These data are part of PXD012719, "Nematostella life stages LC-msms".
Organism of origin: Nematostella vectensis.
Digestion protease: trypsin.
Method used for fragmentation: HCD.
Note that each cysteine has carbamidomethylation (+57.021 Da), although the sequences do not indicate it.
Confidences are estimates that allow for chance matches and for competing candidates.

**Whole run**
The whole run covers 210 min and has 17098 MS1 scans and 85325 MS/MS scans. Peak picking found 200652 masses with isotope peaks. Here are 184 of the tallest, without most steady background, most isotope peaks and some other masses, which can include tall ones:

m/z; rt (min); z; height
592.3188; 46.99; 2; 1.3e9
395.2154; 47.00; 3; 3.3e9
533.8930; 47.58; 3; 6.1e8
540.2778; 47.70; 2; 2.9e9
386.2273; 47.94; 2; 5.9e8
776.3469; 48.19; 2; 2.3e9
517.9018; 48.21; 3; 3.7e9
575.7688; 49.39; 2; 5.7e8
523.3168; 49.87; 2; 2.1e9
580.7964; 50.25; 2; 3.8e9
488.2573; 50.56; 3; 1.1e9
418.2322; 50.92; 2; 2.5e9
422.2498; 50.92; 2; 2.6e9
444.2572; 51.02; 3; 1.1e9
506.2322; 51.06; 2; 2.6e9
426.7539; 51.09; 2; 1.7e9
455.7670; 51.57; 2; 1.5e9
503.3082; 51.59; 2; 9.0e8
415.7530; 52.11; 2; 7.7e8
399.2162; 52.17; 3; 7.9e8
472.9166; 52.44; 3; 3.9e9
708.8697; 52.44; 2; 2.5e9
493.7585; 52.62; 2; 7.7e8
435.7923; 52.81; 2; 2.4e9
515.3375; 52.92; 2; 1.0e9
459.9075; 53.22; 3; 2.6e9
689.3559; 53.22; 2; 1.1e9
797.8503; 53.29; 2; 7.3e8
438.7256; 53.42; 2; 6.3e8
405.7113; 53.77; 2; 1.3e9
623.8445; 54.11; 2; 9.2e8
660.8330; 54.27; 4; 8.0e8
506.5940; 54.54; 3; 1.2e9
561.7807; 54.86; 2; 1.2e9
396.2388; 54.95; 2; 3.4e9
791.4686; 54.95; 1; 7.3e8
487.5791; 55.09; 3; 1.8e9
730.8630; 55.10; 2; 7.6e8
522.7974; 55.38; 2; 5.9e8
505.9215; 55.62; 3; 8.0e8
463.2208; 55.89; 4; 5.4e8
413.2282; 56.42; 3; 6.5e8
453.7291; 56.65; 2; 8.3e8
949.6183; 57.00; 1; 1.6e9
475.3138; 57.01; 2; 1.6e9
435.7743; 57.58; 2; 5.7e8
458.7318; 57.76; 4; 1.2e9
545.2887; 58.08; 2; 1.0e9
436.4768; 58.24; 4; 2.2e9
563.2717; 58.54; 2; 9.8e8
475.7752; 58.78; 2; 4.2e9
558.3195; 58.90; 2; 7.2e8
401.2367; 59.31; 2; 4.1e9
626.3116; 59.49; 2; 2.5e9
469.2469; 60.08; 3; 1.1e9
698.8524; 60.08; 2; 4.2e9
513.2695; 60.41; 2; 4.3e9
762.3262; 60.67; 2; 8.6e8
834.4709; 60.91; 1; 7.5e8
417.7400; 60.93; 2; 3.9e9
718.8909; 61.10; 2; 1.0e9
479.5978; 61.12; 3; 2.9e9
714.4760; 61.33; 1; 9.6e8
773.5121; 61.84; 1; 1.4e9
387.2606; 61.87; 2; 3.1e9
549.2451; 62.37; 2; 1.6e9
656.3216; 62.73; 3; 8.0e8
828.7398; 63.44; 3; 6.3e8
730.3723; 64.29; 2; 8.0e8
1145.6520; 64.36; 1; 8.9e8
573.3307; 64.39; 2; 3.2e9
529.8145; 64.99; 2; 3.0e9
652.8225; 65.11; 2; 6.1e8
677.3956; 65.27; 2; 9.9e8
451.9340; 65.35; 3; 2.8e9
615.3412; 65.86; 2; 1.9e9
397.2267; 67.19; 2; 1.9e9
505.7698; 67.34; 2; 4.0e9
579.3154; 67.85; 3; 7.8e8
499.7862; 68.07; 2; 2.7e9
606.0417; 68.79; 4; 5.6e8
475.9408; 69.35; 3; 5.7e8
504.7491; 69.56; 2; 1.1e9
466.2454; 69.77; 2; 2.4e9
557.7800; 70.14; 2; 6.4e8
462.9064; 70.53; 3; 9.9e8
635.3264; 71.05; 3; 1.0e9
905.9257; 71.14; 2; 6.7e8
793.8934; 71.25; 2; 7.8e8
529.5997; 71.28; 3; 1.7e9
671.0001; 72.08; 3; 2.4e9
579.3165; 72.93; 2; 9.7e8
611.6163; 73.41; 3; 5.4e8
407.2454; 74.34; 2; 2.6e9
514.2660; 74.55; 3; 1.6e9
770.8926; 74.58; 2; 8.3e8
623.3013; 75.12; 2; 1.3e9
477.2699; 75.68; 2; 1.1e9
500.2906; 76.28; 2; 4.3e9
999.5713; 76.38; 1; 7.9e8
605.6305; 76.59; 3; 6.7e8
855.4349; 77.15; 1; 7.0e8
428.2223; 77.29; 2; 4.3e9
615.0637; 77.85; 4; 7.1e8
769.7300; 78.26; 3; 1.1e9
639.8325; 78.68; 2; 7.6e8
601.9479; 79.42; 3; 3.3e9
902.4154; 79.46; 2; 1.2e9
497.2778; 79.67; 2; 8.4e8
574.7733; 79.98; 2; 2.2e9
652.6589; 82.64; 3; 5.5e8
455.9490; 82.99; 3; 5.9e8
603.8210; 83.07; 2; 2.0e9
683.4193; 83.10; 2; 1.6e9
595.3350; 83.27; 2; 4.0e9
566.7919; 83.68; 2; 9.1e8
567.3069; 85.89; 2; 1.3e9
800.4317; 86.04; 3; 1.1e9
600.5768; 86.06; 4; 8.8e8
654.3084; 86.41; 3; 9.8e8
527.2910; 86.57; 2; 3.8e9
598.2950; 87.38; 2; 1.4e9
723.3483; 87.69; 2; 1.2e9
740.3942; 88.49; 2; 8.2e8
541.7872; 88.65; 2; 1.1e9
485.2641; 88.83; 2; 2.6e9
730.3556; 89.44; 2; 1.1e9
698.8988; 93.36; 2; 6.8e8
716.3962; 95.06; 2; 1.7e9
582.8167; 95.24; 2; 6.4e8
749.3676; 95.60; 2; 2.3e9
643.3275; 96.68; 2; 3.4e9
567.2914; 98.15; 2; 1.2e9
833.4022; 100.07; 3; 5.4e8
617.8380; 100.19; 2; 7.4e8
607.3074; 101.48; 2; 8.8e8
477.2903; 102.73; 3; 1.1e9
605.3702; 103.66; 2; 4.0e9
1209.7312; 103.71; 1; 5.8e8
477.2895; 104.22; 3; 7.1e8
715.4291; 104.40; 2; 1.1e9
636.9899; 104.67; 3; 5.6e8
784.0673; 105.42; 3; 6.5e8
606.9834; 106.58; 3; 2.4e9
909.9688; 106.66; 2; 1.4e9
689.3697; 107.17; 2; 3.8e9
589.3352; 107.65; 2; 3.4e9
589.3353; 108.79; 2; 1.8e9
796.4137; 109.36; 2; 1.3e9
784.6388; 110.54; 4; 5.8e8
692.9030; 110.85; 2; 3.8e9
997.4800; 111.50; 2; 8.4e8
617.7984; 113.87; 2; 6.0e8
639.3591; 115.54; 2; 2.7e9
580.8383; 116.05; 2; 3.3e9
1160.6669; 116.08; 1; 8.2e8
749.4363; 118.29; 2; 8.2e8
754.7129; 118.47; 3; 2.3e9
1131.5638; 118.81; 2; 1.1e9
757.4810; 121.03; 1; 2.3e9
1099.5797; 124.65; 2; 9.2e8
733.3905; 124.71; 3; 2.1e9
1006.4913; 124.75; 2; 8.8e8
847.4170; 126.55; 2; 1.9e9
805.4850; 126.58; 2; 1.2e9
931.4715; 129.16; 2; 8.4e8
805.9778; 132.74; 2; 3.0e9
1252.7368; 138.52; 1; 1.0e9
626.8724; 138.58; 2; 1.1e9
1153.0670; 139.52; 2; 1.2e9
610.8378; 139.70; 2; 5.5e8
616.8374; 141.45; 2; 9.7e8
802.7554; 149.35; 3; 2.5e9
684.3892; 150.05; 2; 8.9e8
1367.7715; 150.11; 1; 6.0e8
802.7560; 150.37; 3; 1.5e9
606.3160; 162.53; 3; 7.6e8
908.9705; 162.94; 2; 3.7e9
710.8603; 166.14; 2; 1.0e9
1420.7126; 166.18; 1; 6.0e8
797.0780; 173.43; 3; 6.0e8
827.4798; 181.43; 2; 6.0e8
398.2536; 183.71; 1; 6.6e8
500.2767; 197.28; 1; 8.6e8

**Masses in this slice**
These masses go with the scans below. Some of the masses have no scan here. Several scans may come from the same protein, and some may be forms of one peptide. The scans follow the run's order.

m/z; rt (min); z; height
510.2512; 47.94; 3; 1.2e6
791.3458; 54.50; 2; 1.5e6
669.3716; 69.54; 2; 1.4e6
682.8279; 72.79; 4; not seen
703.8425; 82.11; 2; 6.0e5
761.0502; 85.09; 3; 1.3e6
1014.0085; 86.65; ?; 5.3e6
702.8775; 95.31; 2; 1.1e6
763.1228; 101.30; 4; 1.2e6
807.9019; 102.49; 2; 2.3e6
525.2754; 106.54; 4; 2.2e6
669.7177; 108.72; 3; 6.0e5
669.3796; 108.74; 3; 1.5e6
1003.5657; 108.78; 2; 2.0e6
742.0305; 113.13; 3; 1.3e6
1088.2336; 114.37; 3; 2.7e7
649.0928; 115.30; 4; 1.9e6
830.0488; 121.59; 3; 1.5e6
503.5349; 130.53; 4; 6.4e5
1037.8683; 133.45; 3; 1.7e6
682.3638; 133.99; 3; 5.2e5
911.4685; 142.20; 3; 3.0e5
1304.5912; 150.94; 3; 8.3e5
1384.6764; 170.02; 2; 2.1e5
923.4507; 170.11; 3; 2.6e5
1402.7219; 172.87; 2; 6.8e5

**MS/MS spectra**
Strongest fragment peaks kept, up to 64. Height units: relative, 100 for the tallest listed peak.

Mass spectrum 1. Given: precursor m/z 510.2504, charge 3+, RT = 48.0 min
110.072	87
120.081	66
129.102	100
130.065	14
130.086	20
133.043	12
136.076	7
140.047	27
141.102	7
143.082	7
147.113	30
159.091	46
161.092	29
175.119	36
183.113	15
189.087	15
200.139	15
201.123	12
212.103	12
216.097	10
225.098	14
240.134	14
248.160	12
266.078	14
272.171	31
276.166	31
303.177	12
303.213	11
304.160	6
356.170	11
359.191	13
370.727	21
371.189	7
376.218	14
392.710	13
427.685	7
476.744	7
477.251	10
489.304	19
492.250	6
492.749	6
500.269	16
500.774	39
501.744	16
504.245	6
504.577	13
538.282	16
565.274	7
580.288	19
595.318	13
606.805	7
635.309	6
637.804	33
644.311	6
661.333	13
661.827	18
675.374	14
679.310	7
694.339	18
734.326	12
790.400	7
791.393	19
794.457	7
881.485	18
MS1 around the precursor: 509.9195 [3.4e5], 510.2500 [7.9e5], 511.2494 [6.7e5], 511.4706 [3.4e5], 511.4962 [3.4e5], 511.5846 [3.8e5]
Putative IDs: {"HKTENEDWIQTK": 0.95}
Peak identities:
imm(H)	110.07
y1-H2O	129.10
y1-NH3	130.09
y1	147.11
imm(W)	159.09
y2	248.16
y3-NH3	359.19
y3	376.22
b7++	427.69
y4	489.30
prec-H2O+++	504.25
prec-NH3+++	504.58
y5	675.37

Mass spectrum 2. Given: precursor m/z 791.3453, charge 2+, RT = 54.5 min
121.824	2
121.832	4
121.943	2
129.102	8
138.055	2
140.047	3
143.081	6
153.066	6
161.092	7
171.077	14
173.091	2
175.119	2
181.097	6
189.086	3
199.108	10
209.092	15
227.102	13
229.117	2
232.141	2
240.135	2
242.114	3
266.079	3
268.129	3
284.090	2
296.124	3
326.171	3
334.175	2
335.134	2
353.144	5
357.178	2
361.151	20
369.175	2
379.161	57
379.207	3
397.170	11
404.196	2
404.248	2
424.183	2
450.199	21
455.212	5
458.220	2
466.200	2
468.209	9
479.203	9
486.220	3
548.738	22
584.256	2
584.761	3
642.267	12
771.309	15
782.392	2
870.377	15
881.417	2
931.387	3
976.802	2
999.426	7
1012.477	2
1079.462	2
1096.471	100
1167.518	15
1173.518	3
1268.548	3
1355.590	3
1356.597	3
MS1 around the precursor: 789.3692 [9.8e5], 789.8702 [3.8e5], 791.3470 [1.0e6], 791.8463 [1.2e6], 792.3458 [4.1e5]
Putative IDs: {"EPSTAPEVEYSCGR": 0.99}
Peak identities:
internal ST-CO	161.09
internal ST-H2O	171.08
internal TA	173.09
y1	175.12
internal ST	189.09
a2	199.11
b2-H2O	209.09
b2	227.10
internal EV	229.12
y2	232.14
b3-H2O	296.12
internal PEV	326.17
internal PSTA	357.18
b4-H2O	397.17
internal PEVE	455.21
b5-H2O	468.21
y4	479.20
b5	486.22
y9++	548.74
y10++	584.26
y10++ isotope	584.76
y5	642.27
y6	771.31
y7	870.38
y8	999.43
y9	1096.47
y10	1167.52
y11	1268.55
y12	1355.59
y12 isotope	1356.60

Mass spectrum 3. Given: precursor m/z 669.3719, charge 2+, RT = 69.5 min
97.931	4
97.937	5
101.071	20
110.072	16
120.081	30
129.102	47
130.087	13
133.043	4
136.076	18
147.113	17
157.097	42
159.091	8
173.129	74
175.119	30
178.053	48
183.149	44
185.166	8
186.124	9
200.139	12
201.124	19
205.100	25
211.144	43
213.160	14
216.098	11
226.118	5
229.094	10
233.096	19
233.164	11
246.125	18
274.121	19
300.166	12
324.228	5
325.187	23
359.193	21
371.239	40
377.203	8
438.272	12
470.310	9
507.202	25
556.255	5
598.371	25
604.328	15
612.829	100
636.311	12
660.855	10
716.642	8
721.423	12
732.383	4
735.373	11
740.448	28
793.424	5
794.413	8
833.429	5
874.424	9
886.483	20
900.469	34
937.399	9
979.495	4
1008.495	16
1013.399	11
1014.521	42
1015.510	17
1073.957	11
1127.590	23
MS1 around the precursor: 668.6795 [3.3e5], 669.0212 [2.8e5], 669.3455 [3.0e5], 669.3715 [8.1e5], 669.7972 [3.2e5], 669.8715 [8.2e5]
Putative IDs: {"IPLNCAAGAVPVR": 0.99}
Peak identities:
imm(C(cam))	133.04
y1	175.12
a2	183.15
b2	211.14
b3	324.23
internal PLN	325.19
y3	371.24
b4	438.27
y4	470.31
internal PLNCA	556.26
y6	598.37
y12++	612.83
prec-NH3++	660.86
y8	740.45
y9	900.47
y10	1014.52
y11	1127.59

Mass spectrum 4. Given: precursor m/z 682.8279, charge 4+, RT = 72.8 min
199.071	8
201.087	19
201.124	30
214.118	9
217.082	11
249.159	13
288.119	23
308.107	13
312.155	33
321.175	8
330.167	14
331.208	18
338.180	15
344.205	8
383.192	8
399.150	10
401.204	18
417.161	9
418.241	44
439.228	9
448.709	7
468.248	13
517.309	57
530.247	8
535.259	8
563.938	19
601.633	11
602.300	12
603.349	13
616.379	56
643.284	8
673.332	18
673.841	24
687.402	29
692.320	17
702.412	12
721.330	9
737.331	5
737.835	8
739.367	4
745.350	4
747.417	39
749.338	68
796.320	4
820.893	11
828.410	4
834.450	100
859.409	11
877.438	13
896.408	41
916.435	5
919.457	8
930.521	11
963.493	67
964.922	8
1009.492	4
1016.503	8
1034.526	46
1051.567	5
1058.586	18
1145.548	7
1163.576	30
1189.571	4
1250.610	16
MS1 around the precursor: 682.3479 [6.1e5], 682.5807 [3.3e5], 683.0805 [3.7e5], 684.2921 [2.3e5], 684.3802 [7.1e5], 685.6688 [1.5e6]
Putative IDs: {"SLHTICAYHDKDIYLFGGTNDSAK isolated at M+2": 0.90}
Peak identities:
b2	201.12
b3	338.18
b7-H2O++	383.19
b4	439.23
y9++	448.71
y7	692.32
b12++	721.33
y8	749.34
b14++	859.41
y9	896.41
y10	1009.49
b20-NH3++	1145.55

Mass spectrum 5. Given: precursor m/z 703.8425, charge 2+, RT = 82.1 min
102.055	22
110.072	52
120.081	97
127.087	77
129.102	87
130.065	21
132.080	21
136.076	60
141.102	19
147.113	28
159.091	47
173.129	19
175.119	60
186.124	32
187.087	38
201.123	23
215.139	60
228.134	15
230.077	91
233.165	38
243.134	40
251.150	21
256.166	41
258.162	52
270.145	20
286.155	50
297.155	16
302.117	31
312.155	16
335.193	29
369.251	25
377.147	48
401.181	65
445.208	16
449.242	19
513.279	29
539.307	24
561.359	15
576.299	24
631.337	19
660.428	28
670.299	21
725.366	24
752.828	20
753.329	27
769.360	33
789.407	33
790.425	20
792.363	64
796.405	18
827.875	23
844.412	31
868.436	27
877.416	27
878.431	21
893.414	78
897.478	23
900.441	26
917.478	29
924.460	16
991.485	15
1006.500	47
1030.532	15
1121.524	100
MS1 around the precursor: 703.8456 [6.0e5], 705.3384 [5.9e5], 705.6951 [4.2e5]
Putative IDs: {"VWDLTSEQCIR": 0.99}
Peak identities:
imm(E)	102.06
imm(W)	159.09
y1	175.12
a2	258.16
b2	286.16
b3	401.18
y6	792.36
y7	893.41
y8	1006.50
y9	1121.52

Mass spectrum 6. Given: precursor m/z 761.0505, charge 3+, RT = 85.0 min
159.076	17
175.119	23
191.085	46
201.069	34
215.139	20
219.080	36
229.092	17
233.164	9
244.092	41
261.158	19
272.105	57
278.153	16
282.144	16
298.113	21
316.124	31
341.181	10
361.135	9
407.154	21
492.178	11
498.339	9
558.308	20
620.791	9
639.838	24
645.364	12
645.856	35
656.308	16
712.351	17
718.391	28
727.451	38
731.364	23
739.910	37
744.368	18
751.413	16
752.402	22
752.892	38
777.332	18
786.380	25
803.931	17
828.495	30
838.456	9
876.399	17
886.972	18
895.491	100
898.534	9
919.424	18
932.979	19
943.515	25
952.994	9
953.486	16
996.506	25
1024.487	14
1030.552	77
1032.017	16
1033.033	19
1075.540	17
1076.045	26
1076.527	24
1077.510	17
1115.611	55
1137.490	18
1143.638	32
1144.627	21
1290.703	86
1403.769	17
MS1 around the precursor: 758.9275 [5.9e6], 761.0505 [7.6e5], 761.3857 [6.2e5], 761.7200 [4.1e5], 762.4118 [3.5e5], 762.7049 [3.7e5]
Putative IDs: {"MSASDPTTSIFLSDTPNQIKK": 0.99}
Peak identities:
internal SA	159.08
a2	191.09
b2-H2O	201.07
b2	219.08
internal IF-CO	233.16
internal IF	261.16
b3-H2O	272.11
internal SASD	361.14
b5	492.18
y4-H2O	498.34
y11++	645.86
y6	727.45
y7	828.50
y15-NH3++	838.46
y16-NH3++	886.97
y16++	895.49
y8	943.52
y17++	952.99
y18++	996.51
y9	1030.55
y19++	1032.02
y20++	1075.54
y20++ isotope	1076.05
y10	1143.64
y11	1290.70
y12	1403.77

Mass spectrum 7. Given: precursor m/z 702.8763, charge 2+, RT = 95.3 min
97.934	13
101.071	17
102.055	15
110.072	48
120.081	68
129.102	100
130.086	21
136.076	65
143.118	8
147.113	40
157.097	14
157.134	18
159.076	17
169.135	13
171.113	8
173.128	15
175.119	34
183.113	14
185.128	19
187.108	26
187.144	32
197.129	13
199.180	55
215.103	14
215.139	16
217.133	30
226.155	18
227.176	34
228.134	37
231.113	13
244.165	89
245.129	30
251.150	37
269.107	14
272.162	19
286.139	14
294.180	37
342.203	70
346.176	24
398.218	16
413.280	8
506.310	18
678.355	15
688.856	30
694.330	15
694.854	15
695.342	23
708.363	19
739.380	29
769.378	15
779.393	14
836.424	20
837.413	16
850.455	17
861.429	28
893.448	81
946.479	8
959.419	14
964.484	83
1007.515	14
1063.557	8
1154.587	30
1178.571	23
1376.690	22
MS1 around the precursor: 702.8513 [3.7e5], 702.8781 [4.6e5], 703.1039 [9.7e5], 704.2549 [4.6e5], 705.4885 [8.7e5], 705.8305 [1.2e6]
Putative IDs: {"LLDVAGGTGDIAFR": 0.99}
Peak identities:
imm(F)	120.08
y1	175.12
a2	199.18
b2	227.18
internal VAG	228.13
internal DVA	286.14
b3	342.20
y4	506.31
y6	678.36
y7	779.39
y8	836.42
y9	893.45
y10-H2O	946.48
y10	964.48
y11	1063.56
y12	1178.57

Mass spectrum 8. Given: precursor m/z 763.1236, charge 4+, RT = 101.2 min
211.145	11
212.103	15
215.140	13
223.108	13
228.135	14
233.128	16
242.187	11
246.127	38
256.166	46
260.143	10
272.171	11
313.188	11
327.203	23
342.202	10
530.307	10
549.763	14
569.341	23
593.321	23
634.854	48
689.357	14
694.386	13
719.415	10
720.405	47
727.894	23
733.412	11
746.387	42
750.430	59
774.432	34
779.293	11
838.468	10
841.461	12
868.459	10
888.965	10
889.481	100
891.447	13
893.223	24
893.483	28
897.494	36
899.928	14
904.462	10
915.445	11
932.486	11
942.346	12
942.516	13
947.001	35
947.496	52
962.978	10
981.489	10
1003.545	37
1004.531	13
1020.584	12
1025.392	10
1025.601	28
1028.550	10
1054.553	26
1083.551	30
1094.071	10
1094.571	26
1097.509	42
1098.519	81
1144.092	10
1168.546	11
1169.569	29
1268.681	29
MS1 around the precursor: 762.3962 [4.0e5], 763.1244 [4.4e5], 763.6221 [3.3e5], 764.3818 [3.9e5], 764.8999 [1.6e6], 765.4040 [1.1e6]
Putative IDs: {"NSDGQYNYTLDPNIEEAVKFPGLAQHK isolated at M+1": 0.90}
Peak identities:
internal LAQ	313.19
y16+++	593.32
y7-NH3	733.41
y7	750.43
b7	779.29
y16++	889.48
y8	897.49
b8	942.35
y17++	947.00
y17++ isotope	947.50
y18++	1003.55
b9-H2O	1025.39
y9	1025.60

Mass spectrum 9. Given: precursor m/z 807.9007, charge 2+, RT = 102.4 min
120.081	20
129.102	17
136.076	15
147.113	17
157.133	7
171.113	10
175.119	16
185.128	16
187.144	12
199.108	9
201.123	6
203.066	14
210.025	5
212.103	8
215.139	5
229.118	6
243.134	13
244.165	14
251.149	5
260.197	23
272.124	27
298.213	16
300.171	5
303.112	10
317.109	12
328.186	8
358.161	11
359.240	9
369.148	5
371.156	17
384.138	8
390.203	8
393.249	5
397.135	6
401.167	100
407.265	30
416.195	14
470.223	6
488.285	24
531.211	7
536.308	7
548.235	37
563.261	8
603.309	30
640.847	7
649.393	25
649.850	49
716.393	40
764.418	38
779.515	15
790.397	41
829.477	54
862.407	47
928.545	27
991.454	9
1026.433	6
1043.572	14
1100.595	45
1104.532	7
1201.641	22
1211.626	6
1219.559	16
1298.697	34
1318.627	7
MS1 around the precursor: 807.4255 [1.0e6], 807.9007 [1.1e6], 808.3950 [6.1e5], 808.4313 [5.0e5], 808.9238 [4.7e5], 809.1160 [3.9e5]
Putative IDs: {"SDNPTGDVLLDEALR": 0.99}
Peak identities:
y1	175.12
b2	203.07
internal GDV	272.12
b3	317.11
internal DVL	328.19
internal LDE	358.16
y3	359.24
internal PTGD	371.16
b4-NH3	397.14
internal PTGDV	470.22
y4	488.29
y5	603.31
y12-H2O++	640.85
y12++	649.85
y6	716.39
y7	829.48
y8	928.55
y9	1043.57
y10	1100.60
y11	1201.64
y12	1298.70
Looks chimeric with: AILVDLEPGTMDSVR (2+, m/z 808.42): b2 185.13, b3 298.21, y8 862.41, y9 991.45, y10 1104.53, y11 1219.56, y12 1318.63

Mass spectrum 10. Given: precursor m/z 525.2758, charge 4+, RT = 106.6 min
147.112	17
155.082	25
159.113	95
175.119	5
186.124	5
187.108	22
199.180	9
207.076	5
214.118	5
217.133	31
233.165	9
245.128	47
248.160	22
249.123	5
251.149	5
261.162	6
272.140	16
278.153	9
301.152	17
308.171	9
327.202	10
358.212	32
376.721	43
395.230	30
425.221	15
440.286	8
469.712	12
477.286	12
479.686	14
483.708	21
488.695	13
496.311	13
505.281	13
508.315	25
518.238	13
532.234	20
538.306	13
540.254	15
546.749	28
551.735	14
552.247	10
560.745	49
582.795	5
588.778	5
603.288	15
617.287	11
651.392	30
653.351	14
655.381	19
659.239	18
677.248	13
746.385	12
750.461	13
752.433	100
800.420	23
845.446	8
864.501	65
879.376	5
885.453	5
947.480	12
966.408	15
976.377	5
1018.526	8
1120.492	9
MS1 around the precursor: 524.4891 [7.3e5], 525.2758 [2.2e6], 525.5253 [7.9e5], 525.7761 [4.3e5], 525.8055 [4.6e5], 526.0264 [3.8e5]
Putative IDs: {"GPSSESMHLGHLIPFIFTK": 0.99}
Peak identities:
y1	147.11
b2	155.08
a3	214.12
y2	248.16
internal HLG	308.17
internal IPF	358.21
y6++	376.72
y3	395.23
internal PFIF	505.28
y4	508.32
b11-H2O++	551.74
b11++	560.75
b12++	617.29
y5	655.38
y6	752.43
b11	1120.49

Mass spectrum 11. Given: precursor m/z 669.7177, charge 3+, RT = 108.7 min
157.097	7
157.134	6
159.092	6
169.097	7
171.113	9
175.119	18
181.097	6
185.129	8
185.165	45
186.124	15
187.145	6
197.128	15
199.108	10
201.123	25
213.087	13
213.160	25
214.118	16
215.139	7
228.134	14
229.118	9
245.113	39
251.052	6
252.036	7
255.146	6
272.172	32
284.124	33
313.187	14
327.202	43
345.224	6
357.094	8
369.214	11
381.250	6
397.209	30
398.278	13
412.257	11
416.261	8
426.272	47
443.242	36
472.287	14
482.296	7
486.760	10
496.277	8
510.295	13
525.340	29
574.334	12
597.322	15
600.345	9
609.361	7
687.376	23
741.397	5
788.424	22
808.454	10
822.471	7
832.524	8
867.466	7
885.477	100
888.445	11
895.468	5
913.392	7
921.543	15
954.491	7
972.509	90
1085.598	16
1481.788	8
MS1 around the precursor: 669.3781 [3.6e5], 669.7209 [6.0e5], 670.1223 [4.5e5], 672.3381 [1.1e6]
Putative IDs: {"VINVVPADLISPTSQSIPR isolated at M+1": 0.99}
Peak identities:
internal PA	169.10
internal PT-CO	171.11
y1	175.12
internal PT-H2O	181.10
a2	185.17
internal NV-CO	186.12
internal VP	197.13
internal PT	199.11
internal IS	201.12
b2	213.16
internal NV	214.12
y4-NH3++	228.13
internal DL	229.12
y2-NH3	255.15
y2	272.17
internal PAD	284.12
internal NVV	313.19
b3	327.20
internal PADL	397.21
a4	398.28
b4	426.27
y8++	443.24
y4	472.29
y9++	486.76
internal PADLI	510.30
b5	525.34
internal PADLIS	597.32
y5	600.35
y6	687.38
y14++	741.40
y7	788.42
b8	808.45
y8-H2O	867.47
y8	885.48
b9	921.54
y9-H2O	954.49
y9	972.51
y10	1085.60
y14	1481.79

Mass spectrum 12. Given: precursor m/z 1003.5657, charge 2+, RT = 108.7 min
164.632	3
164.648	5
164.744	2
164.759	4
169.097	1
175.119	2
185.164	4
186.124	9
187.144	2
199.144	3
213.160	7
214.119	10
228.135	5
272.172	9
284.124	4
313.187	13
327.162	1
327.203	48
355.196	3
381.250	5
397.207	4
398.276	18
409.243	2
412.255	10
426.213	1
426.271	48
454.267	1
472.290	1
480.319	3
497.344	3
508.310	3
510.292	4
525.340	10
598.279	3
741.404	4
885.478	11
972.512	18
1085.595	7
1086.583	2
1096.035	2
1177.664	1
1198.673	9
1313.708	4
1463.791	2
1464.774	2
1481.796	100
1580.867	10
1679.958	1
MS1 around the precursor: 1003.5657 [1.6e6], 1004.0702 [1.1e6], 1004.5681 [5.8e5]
Putative IDs: {"VINVVPADLISPTSQSIPR": 0.99}
Peak identities:
internal PA	169.10
y1	175.12
a2	185.16
internal NV-CO	186.12
internal VV	199.14
b2	213.16
internal NV	214.12
internal IN	228.14
y2	272.17
internal PAD	284.12
internal NVV	313.19
b3	327.20
internal PADL	397.21
a4	398.28
b4-NH3	409.24
b4	426.27
y4	472.29
a5	497.34
b5-NH3	508.31
internal PADLI	510.29
b5	525.34
y14++	741.40
y8	885.48
y9	972.51
y10	1085.60
y11	1198.67
y12	1313.71
y14-H2O	1463.79
y14-NH3	1464.77
y14	1481.80
y15	1580.87

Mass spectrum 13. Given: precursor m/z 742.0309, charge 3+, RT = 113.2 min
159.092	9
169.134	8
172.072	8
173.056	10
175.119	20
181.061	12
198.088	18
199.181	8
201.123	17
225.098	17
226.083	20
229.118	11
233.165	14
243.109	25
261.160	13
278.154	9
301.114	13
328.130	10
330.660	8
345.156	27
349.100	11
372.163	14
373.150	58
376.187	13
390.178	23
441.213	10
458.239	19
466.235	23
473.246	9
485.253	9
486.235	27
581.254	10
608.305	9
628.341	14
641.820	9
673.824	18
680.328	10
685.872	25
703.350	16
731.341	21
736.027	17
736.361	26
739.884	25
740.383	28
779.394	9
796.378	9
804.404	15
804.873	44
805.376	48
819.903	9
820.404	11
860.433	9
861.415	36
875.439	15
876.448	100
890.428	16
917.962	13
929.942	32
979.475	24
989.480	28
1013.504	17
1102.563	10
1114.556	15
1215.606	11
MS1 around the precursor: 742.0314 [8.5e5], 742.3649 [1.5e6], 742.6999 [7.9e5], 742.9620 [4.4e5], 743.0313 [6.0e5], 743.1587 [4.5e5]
Putative IDs: {"QNFLLFDMTTHPVVDSTMK": 0.99}
Peak identities:
b2-H2O	225.10
b2-NH3	226.08
internal FL-CO	233.17
b2	243.11
internal FL	261.16
y2	278.15
b3-H2O	372.16
b3-NH3	373.15
internal LFD	376.19
b3	390.18
y4	466.24
b4-H2O	485.25
b4-NH3	486.24
y5	581.25
y11++	608.31
y12++	673.82
y6	680.33
y13++	731.34
prec-H2O+++	736.03
prec-NH3+++	736.36
y7	779.39
y14++	804.87
y14++ isotope	805.38
b7-H2O	860.43
y15++	861.42
y8	876.45
y16++	917.96
y9	1013.50
y10	1114.56
y11	1215.61

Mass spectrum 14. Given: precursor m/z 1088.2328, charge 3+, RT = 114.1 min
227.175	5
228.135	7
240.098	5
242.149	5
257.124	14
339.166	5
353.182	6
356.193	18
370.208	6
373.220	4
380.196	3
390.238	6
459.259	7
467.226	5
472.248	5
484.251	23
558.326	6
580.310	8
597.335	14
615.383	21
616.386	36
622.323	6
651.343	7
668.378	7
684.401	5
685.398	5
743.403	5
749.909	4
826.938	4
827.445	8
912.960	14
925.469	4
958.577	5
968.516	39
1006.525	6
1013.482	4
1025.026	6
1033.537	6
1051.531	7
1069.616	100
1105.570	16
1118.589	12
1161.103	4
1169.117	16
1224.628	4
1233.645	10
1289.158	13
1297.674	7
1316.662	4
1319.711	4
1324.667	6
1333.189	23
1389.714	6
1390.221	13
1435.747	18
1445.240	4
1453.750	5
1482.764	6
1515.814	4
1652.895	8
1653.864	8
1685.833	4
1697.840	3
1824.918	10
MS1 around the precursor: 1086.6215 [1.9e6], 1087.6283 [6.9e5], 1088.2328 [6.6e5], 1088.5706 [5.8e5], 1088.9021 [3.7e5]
Putative IDs: no peptide assigned

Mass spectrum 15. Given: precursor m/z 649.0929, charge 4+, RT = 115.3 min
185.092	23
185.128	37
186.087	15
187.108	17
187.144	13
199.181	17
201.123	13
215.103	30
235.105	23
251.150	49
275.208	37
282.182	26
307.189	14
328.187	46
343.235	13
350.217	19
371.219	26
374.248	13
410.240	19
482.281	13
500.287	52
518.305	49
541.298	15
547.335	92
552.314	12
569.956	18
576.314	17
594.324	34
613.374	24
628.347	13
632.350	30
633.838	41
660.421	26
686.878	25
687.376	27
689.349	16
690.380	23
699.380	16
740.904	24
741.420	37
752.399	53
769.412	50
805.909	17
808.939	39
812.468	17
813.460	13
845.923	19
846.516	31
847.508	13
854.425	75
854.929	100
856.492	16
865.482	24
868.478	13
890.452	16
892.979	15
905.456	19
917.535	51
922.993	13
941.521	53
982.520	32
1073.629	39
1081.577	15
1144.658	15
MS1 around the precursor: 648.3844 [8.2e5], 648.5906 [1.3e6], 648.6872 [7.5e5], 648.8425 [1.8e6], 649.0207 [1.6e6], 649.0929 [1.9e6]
Putative IDs: {"IAFPAIQAAPSFSNSFPHIFGDKK isolated at M+3": 0.85, "IAFPAIQAAPSFSN[Deamidated]SFPHIFGDKK isolated at M+2": 0.05}
Peak identities for the leading candidate:
b2	185.13
y3-NH3++	187.11
y2	275.21
internal PAI	282.18
internal PAIQ	410.24
b5-H2O	482.28
b5	500.29
internal PAIQAA	552.31
y15+++	569.96
y5-H2O	576.31
y5	594.32
b6	613.37
y6-NH3	690.38
b7	741.42
y14++	805.91
b8	812.47
y15-NH3++	845.92
y15++	854.43
y15++ isotope	854.93
b9-H2O	865.48
y8	941.52

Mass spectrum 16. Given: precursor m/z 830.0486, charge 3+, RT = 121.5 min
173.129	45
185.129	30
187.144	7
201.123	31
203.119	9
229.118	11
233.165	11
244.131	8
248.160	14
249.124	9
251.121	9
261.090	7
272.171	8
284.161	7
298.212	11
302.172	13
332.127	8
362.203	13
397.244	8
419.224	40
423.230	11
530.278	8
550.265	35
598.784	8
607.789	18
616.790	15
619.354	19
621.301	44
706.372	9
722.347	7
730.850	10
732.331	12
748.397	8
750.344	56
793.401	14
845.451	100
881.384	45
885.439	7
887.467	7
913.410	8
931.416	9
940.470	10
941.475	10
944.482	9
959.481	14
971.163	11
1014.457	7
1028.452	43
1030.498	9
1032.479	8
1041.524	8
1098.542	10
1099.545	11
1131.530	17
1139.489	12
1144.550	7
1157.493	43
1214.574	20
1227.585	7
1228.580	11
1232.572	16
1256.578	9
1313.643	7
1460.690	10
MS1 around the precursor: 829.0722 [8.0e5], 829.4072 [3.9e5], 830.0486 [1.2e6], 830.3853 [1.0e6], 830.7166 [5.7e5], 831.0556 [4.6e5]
Putative IDs: {"SLTLDKWDGDTVEFMEAMGNTK": 0.99}
Peak identities:
a2	173.13
b2	201.12
internal LD	229.12
internal DK	244.13
y2	248.16
internal ME	261.09
b3-H2O	284.16
b3	302.17
internal MEA	332.13
y3	362.20
b4-H2O	397.24
y4	419.22
b5	530.28
y5	550.27
b11-H2O++	607.79
b11++	616.79
y6	621.30
b13++	730.85
y7-H2O	732.33
y7	750.34
y8	881.38
b8-H2O	941.48
b8	959.48
y9	1028.45
b10	1131.53
y10-H2O	1139.49
y10	1157.49
b11-H2O	1214.57
b11	1232.57
b12-H2O	1313.64
b13	1460.69

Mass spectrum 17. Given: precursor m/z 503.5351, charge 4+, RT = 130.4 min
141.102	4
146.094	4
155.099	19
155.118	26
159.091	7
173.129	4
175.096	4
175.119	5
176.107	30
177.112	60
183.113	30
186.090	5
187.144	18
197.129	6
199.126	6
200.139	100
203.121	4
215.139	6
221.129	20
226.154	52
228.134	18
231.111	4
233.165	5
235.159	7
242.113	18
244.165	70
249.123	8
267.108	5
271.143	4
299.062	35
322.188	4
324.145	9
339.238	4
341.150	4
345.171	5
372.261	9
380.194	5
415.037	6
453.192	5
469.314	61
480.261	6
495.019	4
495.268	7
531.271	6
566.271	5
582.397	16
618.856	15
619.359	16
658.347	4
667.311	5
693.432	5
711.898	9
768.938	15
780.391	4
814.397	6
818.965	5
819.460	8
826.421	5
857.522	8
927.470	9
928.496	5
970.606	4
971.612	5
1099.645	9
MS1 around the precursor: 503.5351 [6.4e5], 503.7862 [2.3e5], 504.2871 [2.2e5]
Putative IDs: {"NLFTIWHEIFQLPKPK": 0.99}
Peak identities:
imm(W)	159.09
a2	200.14
y2-H2O	226.15
b2	228.13
y4++	235.16
y2	244.17
internal LPK	339.24
y3	372.26
internal HEI	380.19
y4	469.31
internal IWHE	566.27
y5	582.40
y10++	618.86
y10++ isotope	619.36
y6-NH3	693.43
y11++	711.90
y13++	818.97
y13++ isotope	819.46
y7	857.52
y8	970.61
y9	1099.65

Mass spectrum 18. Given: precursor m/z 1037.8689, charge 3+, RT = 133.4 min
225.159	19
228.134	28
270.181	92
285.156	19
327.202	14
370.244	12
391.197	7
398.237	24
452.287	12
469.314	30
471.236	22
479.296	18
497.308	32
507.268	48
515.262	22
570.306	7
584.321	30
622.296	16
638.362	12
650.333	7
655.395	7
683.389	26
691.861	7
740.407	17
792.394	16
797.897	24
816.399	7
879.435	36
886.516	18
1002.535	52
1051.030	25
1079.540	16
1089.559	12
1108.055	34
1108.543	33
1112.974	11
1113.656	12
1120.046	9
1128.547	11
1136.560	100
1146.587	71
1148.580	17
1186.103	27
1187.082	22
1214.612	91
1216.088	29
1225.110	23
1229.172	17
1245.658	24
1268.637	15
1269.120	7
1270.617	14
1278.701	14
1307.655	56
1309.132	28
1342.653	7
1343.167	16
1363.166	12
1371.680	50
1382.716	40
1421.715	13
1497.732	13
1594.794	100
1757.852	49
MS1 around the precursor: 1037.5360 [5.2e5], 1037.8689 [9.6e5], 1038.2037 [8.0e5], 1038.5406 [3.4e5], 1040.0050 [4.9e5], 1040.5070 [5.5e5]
Putative IDs: {"GVLVGAWGVGGGPFVYPDHVGSPLGLDFQGR isolated at M+1": 0.99}
Peak identities:
internal VGA	228.13
b3	270.18
a6	469.31
b6-H2O	479.30
b6	497.31
y4	507.27
y5	622.30
a7	655.40
b7	683.39
y13++	691.86
b8	740.41
y7	792.39
y15++	797.90
y16++	879.44
y9	1002.54
y19++	1051.03
y20++	1079.54
y10	1089.56
y21++	1108.06
y22++	1136.56
y11	1146.59
y23++	1186.10
y24++	1214.61
y12	1245.66
y25++	1307.66
y26++	1343.17
y27-NH3++	1363.17
y27++	1371.68
y13	1382.72
y14	1497.73
y15	1594.79
y16	1757.85

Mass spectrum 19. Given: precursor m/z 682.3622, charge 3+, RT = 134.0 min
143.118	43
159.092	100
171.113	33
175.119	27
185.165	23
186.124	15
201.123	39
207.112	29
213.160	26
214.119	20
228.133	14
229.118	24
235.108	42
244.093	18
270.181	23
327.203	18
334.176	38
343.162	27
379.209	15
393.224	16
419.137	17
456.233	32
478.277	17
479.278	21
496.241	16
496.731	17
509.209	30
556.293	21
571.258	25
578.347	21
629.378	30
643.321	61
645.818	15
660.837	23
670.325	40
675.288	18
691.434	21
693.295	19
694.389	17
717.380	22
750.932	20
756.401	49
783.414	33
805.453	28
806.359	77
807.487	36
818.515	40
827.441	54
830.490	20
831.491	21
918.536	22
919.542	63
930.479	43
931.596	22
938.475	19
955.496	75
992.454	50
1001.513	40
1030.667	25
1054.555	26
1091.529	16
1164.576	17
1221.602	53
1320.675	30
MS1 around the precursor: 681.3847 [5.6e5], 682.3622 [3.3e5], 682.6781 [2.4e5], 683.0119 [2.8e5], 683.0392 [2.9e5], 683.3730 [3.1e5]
Putative IDs: {"GLVENVIVGYAFLVDSHGR": 0.99}
Peak identities:
a2	143.12
b2	171.11
y1	175.12
b3	270.18
internal NVI	327.20
internal VEN	343.16
y4	456.23
b5-NH3	496.24
y5	571.26
y12++	660.84
y6	670.33
y13++	717.38
y7	783.41
y8	930.48
y9	1001.51
y10	1164.58
y11	1221.60
y12	1320.68

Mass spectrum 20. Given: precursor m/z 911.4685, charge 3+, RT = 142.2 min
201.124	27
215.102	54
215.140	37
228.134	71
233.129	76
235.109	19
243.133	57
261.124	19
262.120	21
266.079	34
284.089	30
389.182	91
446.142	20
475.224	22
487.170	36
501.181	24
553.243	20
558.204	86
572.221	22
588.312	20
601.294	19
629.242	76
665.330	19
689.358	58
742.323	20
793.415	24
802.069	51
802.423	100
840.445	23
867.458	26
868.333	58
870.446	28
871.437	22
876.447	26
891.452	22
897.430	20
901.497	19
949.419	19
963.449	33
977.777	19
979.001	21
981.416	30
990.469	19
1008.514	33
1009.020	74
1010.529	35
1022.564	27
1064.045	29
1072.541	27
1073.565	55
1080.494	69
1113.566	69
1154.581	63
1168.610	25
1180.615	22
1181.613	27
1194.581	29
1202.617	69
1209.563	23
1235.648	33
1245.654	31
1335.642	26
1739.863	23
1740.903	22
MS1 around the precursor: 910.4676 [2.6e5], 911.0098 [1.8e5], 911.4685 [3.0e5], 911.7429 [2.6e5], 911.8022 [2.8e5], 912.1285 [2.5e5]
Putative IDs: {"VDIPYQYLSFFLEDDEKLQQIK isolated at M+1": 0.60}
Peak identities:
b2	215.10
b5	588.31
y19+++	802.07
y14++	870.45
y16++	1008.51
y16++ isotope	1009.02
y17-NH3++	1064.05
y17++	1072.54
y19++	1202.62
b10-NH3	1209.56
y10	1245.65
y14	1739.86

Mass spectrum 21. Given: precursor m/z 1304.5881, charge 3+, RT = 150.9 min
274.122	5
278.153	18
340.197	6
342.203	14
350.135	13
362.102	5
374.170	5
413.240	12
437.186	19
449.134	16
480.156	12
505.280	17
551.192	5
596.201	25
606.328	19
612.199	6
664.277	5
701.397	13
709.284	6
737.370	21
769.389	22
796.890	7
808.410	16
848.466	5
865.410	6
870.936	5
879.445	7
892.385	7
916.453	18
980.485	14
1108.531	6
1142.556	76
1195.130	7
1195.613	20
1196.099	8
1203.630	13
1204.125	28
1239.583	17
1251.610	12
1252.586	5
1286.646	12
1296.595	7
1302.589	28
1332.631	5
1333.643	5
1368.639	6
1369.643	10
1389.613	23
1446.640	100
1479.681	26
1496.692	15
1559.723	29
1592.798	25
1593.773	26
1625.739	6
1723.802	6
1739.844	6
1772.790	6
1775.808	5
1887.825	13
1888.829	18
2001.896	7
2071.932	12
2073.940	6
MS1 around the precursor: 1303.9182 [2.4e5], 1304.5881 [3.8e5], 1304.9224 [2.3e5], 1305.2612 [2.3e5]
Putative IDs: {"DIIACGFDPNKTFIFSDMDYIGSCPEFYTNIMK isolated at M+2": 0.99}
Peak identities:
y2	278.15
internal PNK	340.20
b3	342.20
internal FSD	350.14
internal DMD	362.10
internal PEF	374.17
b4	413.24
internal SDMD	449.13
internal CGFD	480.16
y4	505.28
y5	606.33
internal PNKTFI	701.40
y6	769.39
b14++	796.89
b8	892.39
y7	916.45
y9	1142.56
y10	1302.59
b12	1332.63
b12 isotope	1333.64
y11	1389.61
y12	1446.64
b13	1479.68
y13	1559.72
b15	1739.84

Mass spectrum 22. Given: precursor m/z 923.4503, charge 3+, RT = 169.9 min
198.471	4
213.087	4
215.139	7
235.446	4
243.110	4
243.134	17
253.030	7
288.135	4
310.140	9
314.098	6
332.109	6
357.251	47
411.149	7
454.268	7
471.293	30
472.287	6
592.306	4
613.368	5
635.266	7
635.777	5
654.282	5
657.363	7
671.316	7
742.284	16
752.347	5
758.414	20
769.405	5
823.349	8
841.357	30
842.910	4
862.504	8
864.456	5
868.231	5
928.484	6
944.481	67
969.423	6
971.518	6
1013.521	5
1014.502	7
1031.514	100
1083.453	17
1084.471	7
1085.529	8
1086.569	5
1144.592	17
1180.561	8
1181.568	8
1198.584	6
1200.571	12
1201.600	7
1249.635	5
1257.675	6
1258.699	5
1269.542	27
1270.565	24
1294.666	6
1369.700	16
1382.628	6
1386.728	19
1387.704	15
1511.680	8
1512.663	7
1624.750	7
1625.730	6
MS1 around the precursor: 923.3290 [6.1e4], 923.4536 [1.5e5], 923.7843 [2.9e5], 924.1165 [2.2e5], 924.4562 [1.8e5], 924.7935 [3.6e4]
Putative IDs: {"ESDPPDTVQNWIELLSGETWNPLK": 0.99}
Peak identities:
internal DP	213.09
internal IE-CO	215.14
internal QN	243.11
internal IE	243.13
internal TW	288.14
internal DPP	310.14
b3-H2O	314.10
b3	332.11
y3	357.25
b4-H2O	411.15
y4-NH3	454.27
y4	471.29
y5	657.36
b7	742.28
y6	758.41
b8-H2O	823.35
b8	841.36
y8	944.48
b9	969.42
y9-H2O	1013.52
y9-NH3	1014.50
y9	1031.51
b10	1083.45
y10	1144.59
y11	1257.68
b11	1269.54
y12-NH3	1369.70
b12	1382.63
y12	1386.73
b13	1511.68
b14	1624.75

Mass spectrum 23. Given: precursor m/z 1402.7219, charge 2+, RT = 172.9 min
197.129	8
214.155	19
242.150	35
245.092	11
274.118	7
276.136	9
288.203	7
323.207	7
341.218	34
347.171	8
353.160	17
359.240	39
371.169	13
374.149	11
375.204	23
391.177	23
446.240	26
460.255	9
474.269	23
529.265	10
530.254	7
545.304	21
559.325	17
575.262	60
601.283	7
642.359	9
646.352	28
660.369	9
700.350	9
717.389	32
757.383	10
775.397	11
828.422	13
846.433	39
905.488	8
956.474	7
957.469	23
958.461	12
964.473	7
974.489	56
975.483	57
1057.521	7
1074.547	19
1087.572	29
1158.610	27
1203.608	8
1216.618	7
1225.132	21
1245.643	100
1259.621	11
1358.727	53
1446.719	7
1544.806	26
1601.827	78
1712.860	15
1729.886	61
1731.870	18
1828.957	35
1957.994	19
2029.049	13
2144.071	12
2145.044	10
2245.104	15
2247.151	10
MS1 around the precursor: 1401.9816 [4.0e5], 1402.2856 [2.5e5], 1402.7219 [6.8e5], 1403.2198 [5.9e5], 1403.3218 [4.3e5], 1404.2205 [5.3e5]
Putative IDs: {"W[Oxidation]ISAIQVCTGKWISAIQEATADALR": 0.60}
Peak identities:
internal IQ-CO	214.16
internal IQ	242.15
y2	288.20
internal IQV	341.22
y3	359.24
a3	375.20
y4	474.27
y5	545.30
y6	646.35
y7	717.39
y8-H2O	828.42
y8	846.43
b8-H2O	956.47
y9-NH3	957.47
b9-H2O	1057.52
y10	1087.57
y11	1158.61
y12	1245.64
y13	1358.73
b12	1446.72
y14	1544.81

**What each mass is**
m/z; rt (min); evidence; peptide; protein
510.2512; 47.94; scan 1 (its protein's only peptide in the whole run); HKTENEDWIQTK; Uncharacterized protein (A7RKB8) (rests on one peptide)
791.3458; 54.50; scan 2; EPSTAPEVEYSCGR; Uncharacterized protein (A7SW82)
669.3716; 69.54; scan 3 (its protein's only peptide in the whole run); IPLNCAAGAVPVR; Micro-fibrillar-associated protein 1 C-terminal domain-containing protein (A7S5X2) (rests on one peptide)
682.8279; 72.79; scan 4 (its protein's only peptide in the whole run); SLHTICAYHDKDIYLFGGTNDSAK isolated at M+2; Uncharacterized protein (A7RKB8) (rests on one peptide)
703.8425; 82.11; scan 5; VWDLTSEQCIR; Uncharacterized protein (A7SW82)
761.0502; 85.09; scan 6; MSASDPTTSIFLSDTPNQIKK; Tryptophan--tRNA ligase, cytoplasmic (A7ST23)
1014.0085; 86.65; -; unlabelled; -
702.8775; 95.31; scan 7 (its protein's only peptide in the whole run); LLDVAGGTGDIAFR; 2-methoxy-6-polyprenyl-1,4-benzoquinol methylase, mitochondrial (A7RVI7) (rests on one peptide)
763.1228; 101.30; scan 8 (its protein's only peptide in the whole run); NSDGQYNYTLDPNIEEAVKFPGLAQHK isolated at M+1; AAA+ ATPase domain-containing protein (A7RJV2) (rests on one peptide)
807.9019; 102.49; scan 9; SDNPTGDVLLDEALR; Golgi phosphoprotein 3 (A7RSE7)
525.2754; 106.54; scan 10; GPSSESMHLGHLIPFIFTK; Tryptophan--tRNA ligase, cytoplasmic (A7ST23)
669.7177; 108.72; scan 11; VINVVPADLISPTSQSIPR isolated at M+1; Uncharacterized protein (A7RZU7)
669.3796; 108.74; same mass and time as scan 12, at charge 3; VINVVPADLISPTSQSIPR; Uncharacterized protein (A7RZU7)
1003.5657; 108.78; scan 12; VINVVPADLISPTSQSIPR; Uncharacterized protein (A7RZU7)
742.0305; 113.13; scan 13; QNFLLFDMTTHPVVDSTMK; Golgi phosphoprotein 3 (A7RSE7)
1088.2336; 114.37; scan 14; unlabelled; -
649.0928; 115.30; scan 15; IAFPAIQAAPSFSNSFPHIFGDKK isolated at M+3; Tryptophan--tRNA ligase, cytoplasmic (A7ST23)
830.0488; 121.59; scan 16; SLTLDKWDGDTVEFMEAMGNTK; Uncharacterized protein (A7RZU7)
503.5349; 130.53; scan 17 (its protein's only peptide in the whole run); NLFTIWHEIFQLPKPK; AAA+ ATPase domain-containing protein (A7RJV2) (rests on one peptide)
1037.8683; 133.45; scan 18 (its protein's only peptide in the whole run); GVLVGAWGVGGGPFVYPDHVGSPLGLDFQGR isolated at M+1; DOMON domain-containing protein (A7RFN8) (rests on one peptide)
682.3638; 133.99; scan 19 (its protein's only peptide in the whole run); GLVENVIVGYAFLVDSHGR; Mitochondrial ATPase complex subunit ATP10 (A7RU97) (rests on one peptide)
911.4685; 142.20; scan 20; VDIPYQYLSFFLEDDEKLQQIK isolated at M+1 (uncertain); Tryptophan--tRNA ligase, cytoplasmic (A7ST23), if the peptide is right
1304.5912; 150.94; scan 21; DIIACGFDPNKTFIFSDMDYIGSCPEFYTNIMK isolated at M+2; Tryptophan--tRNA ligase, cytoplasmic (A7ST23)
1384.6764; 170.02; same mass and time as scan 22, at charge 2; ESDPPDTVQNWIELLSGETWNPLK; Golgi phosphoprotein 3 (A7RSE7)
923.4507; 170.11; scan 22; ESDPPDTVQNWIELLSGETWNPLK; Golgi phosphoprotein 3 (A7RSE7)
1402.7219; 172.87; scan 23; W[Oxidation]ISAIQVCTGKWISAIQEATADALR (uncertain); Uncharacterized protein (A7RZU7), if the peptide is right

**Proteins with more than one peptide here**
- Scans 1 and 4: 2 peptides of Uncharacterized protein (NEMVEDRAFT_v1g238906, A7RKB8). These scans cover residues 233-256 and 442-453 of its 538 residues.
- Scans 2 and 5: 2 peptides of Uncharacterized protein (NEMVEDRAFT_v1g218450, A7SW82). These scans cover residues 44-57 and 132-142 of its 366 residues.
- Scans 6, 10, 15 and 21: 4 peptides of Tryptophan--tRNA ligase, cytoplasmic (NEMVEDRAFT_v1g217048, A7ST23). These scans cover residues 87-105, 146-178, 203-226 and 275-295 of its 399 residues. Scan 20 may belong here too.
- Scans 8 and 17: 2 peptides of AAA+ ATPase domain-containing protein (NEMVEDRAFT_v1g84034, A7RJV2). These scans cover residues 320-335 and 555-581 of its 602 residues.
- Scans 9, 13 and 22: 3 peptides of Golgi phosphoprotein 3 (NEMVEDRAFT_v1g181456, A7RSE7). These scans cover residues 110-124, 128-151 and 178-196 of its 284 residues.
- Scans 11, 12 and 16: 2 peptides of Uncharacterized protein (NEMVEDRAFT_v1g204606, A7RZU7). These scans cover residues 291-309 and 563-584 of its 717 residues. Scan 23 may belong here too.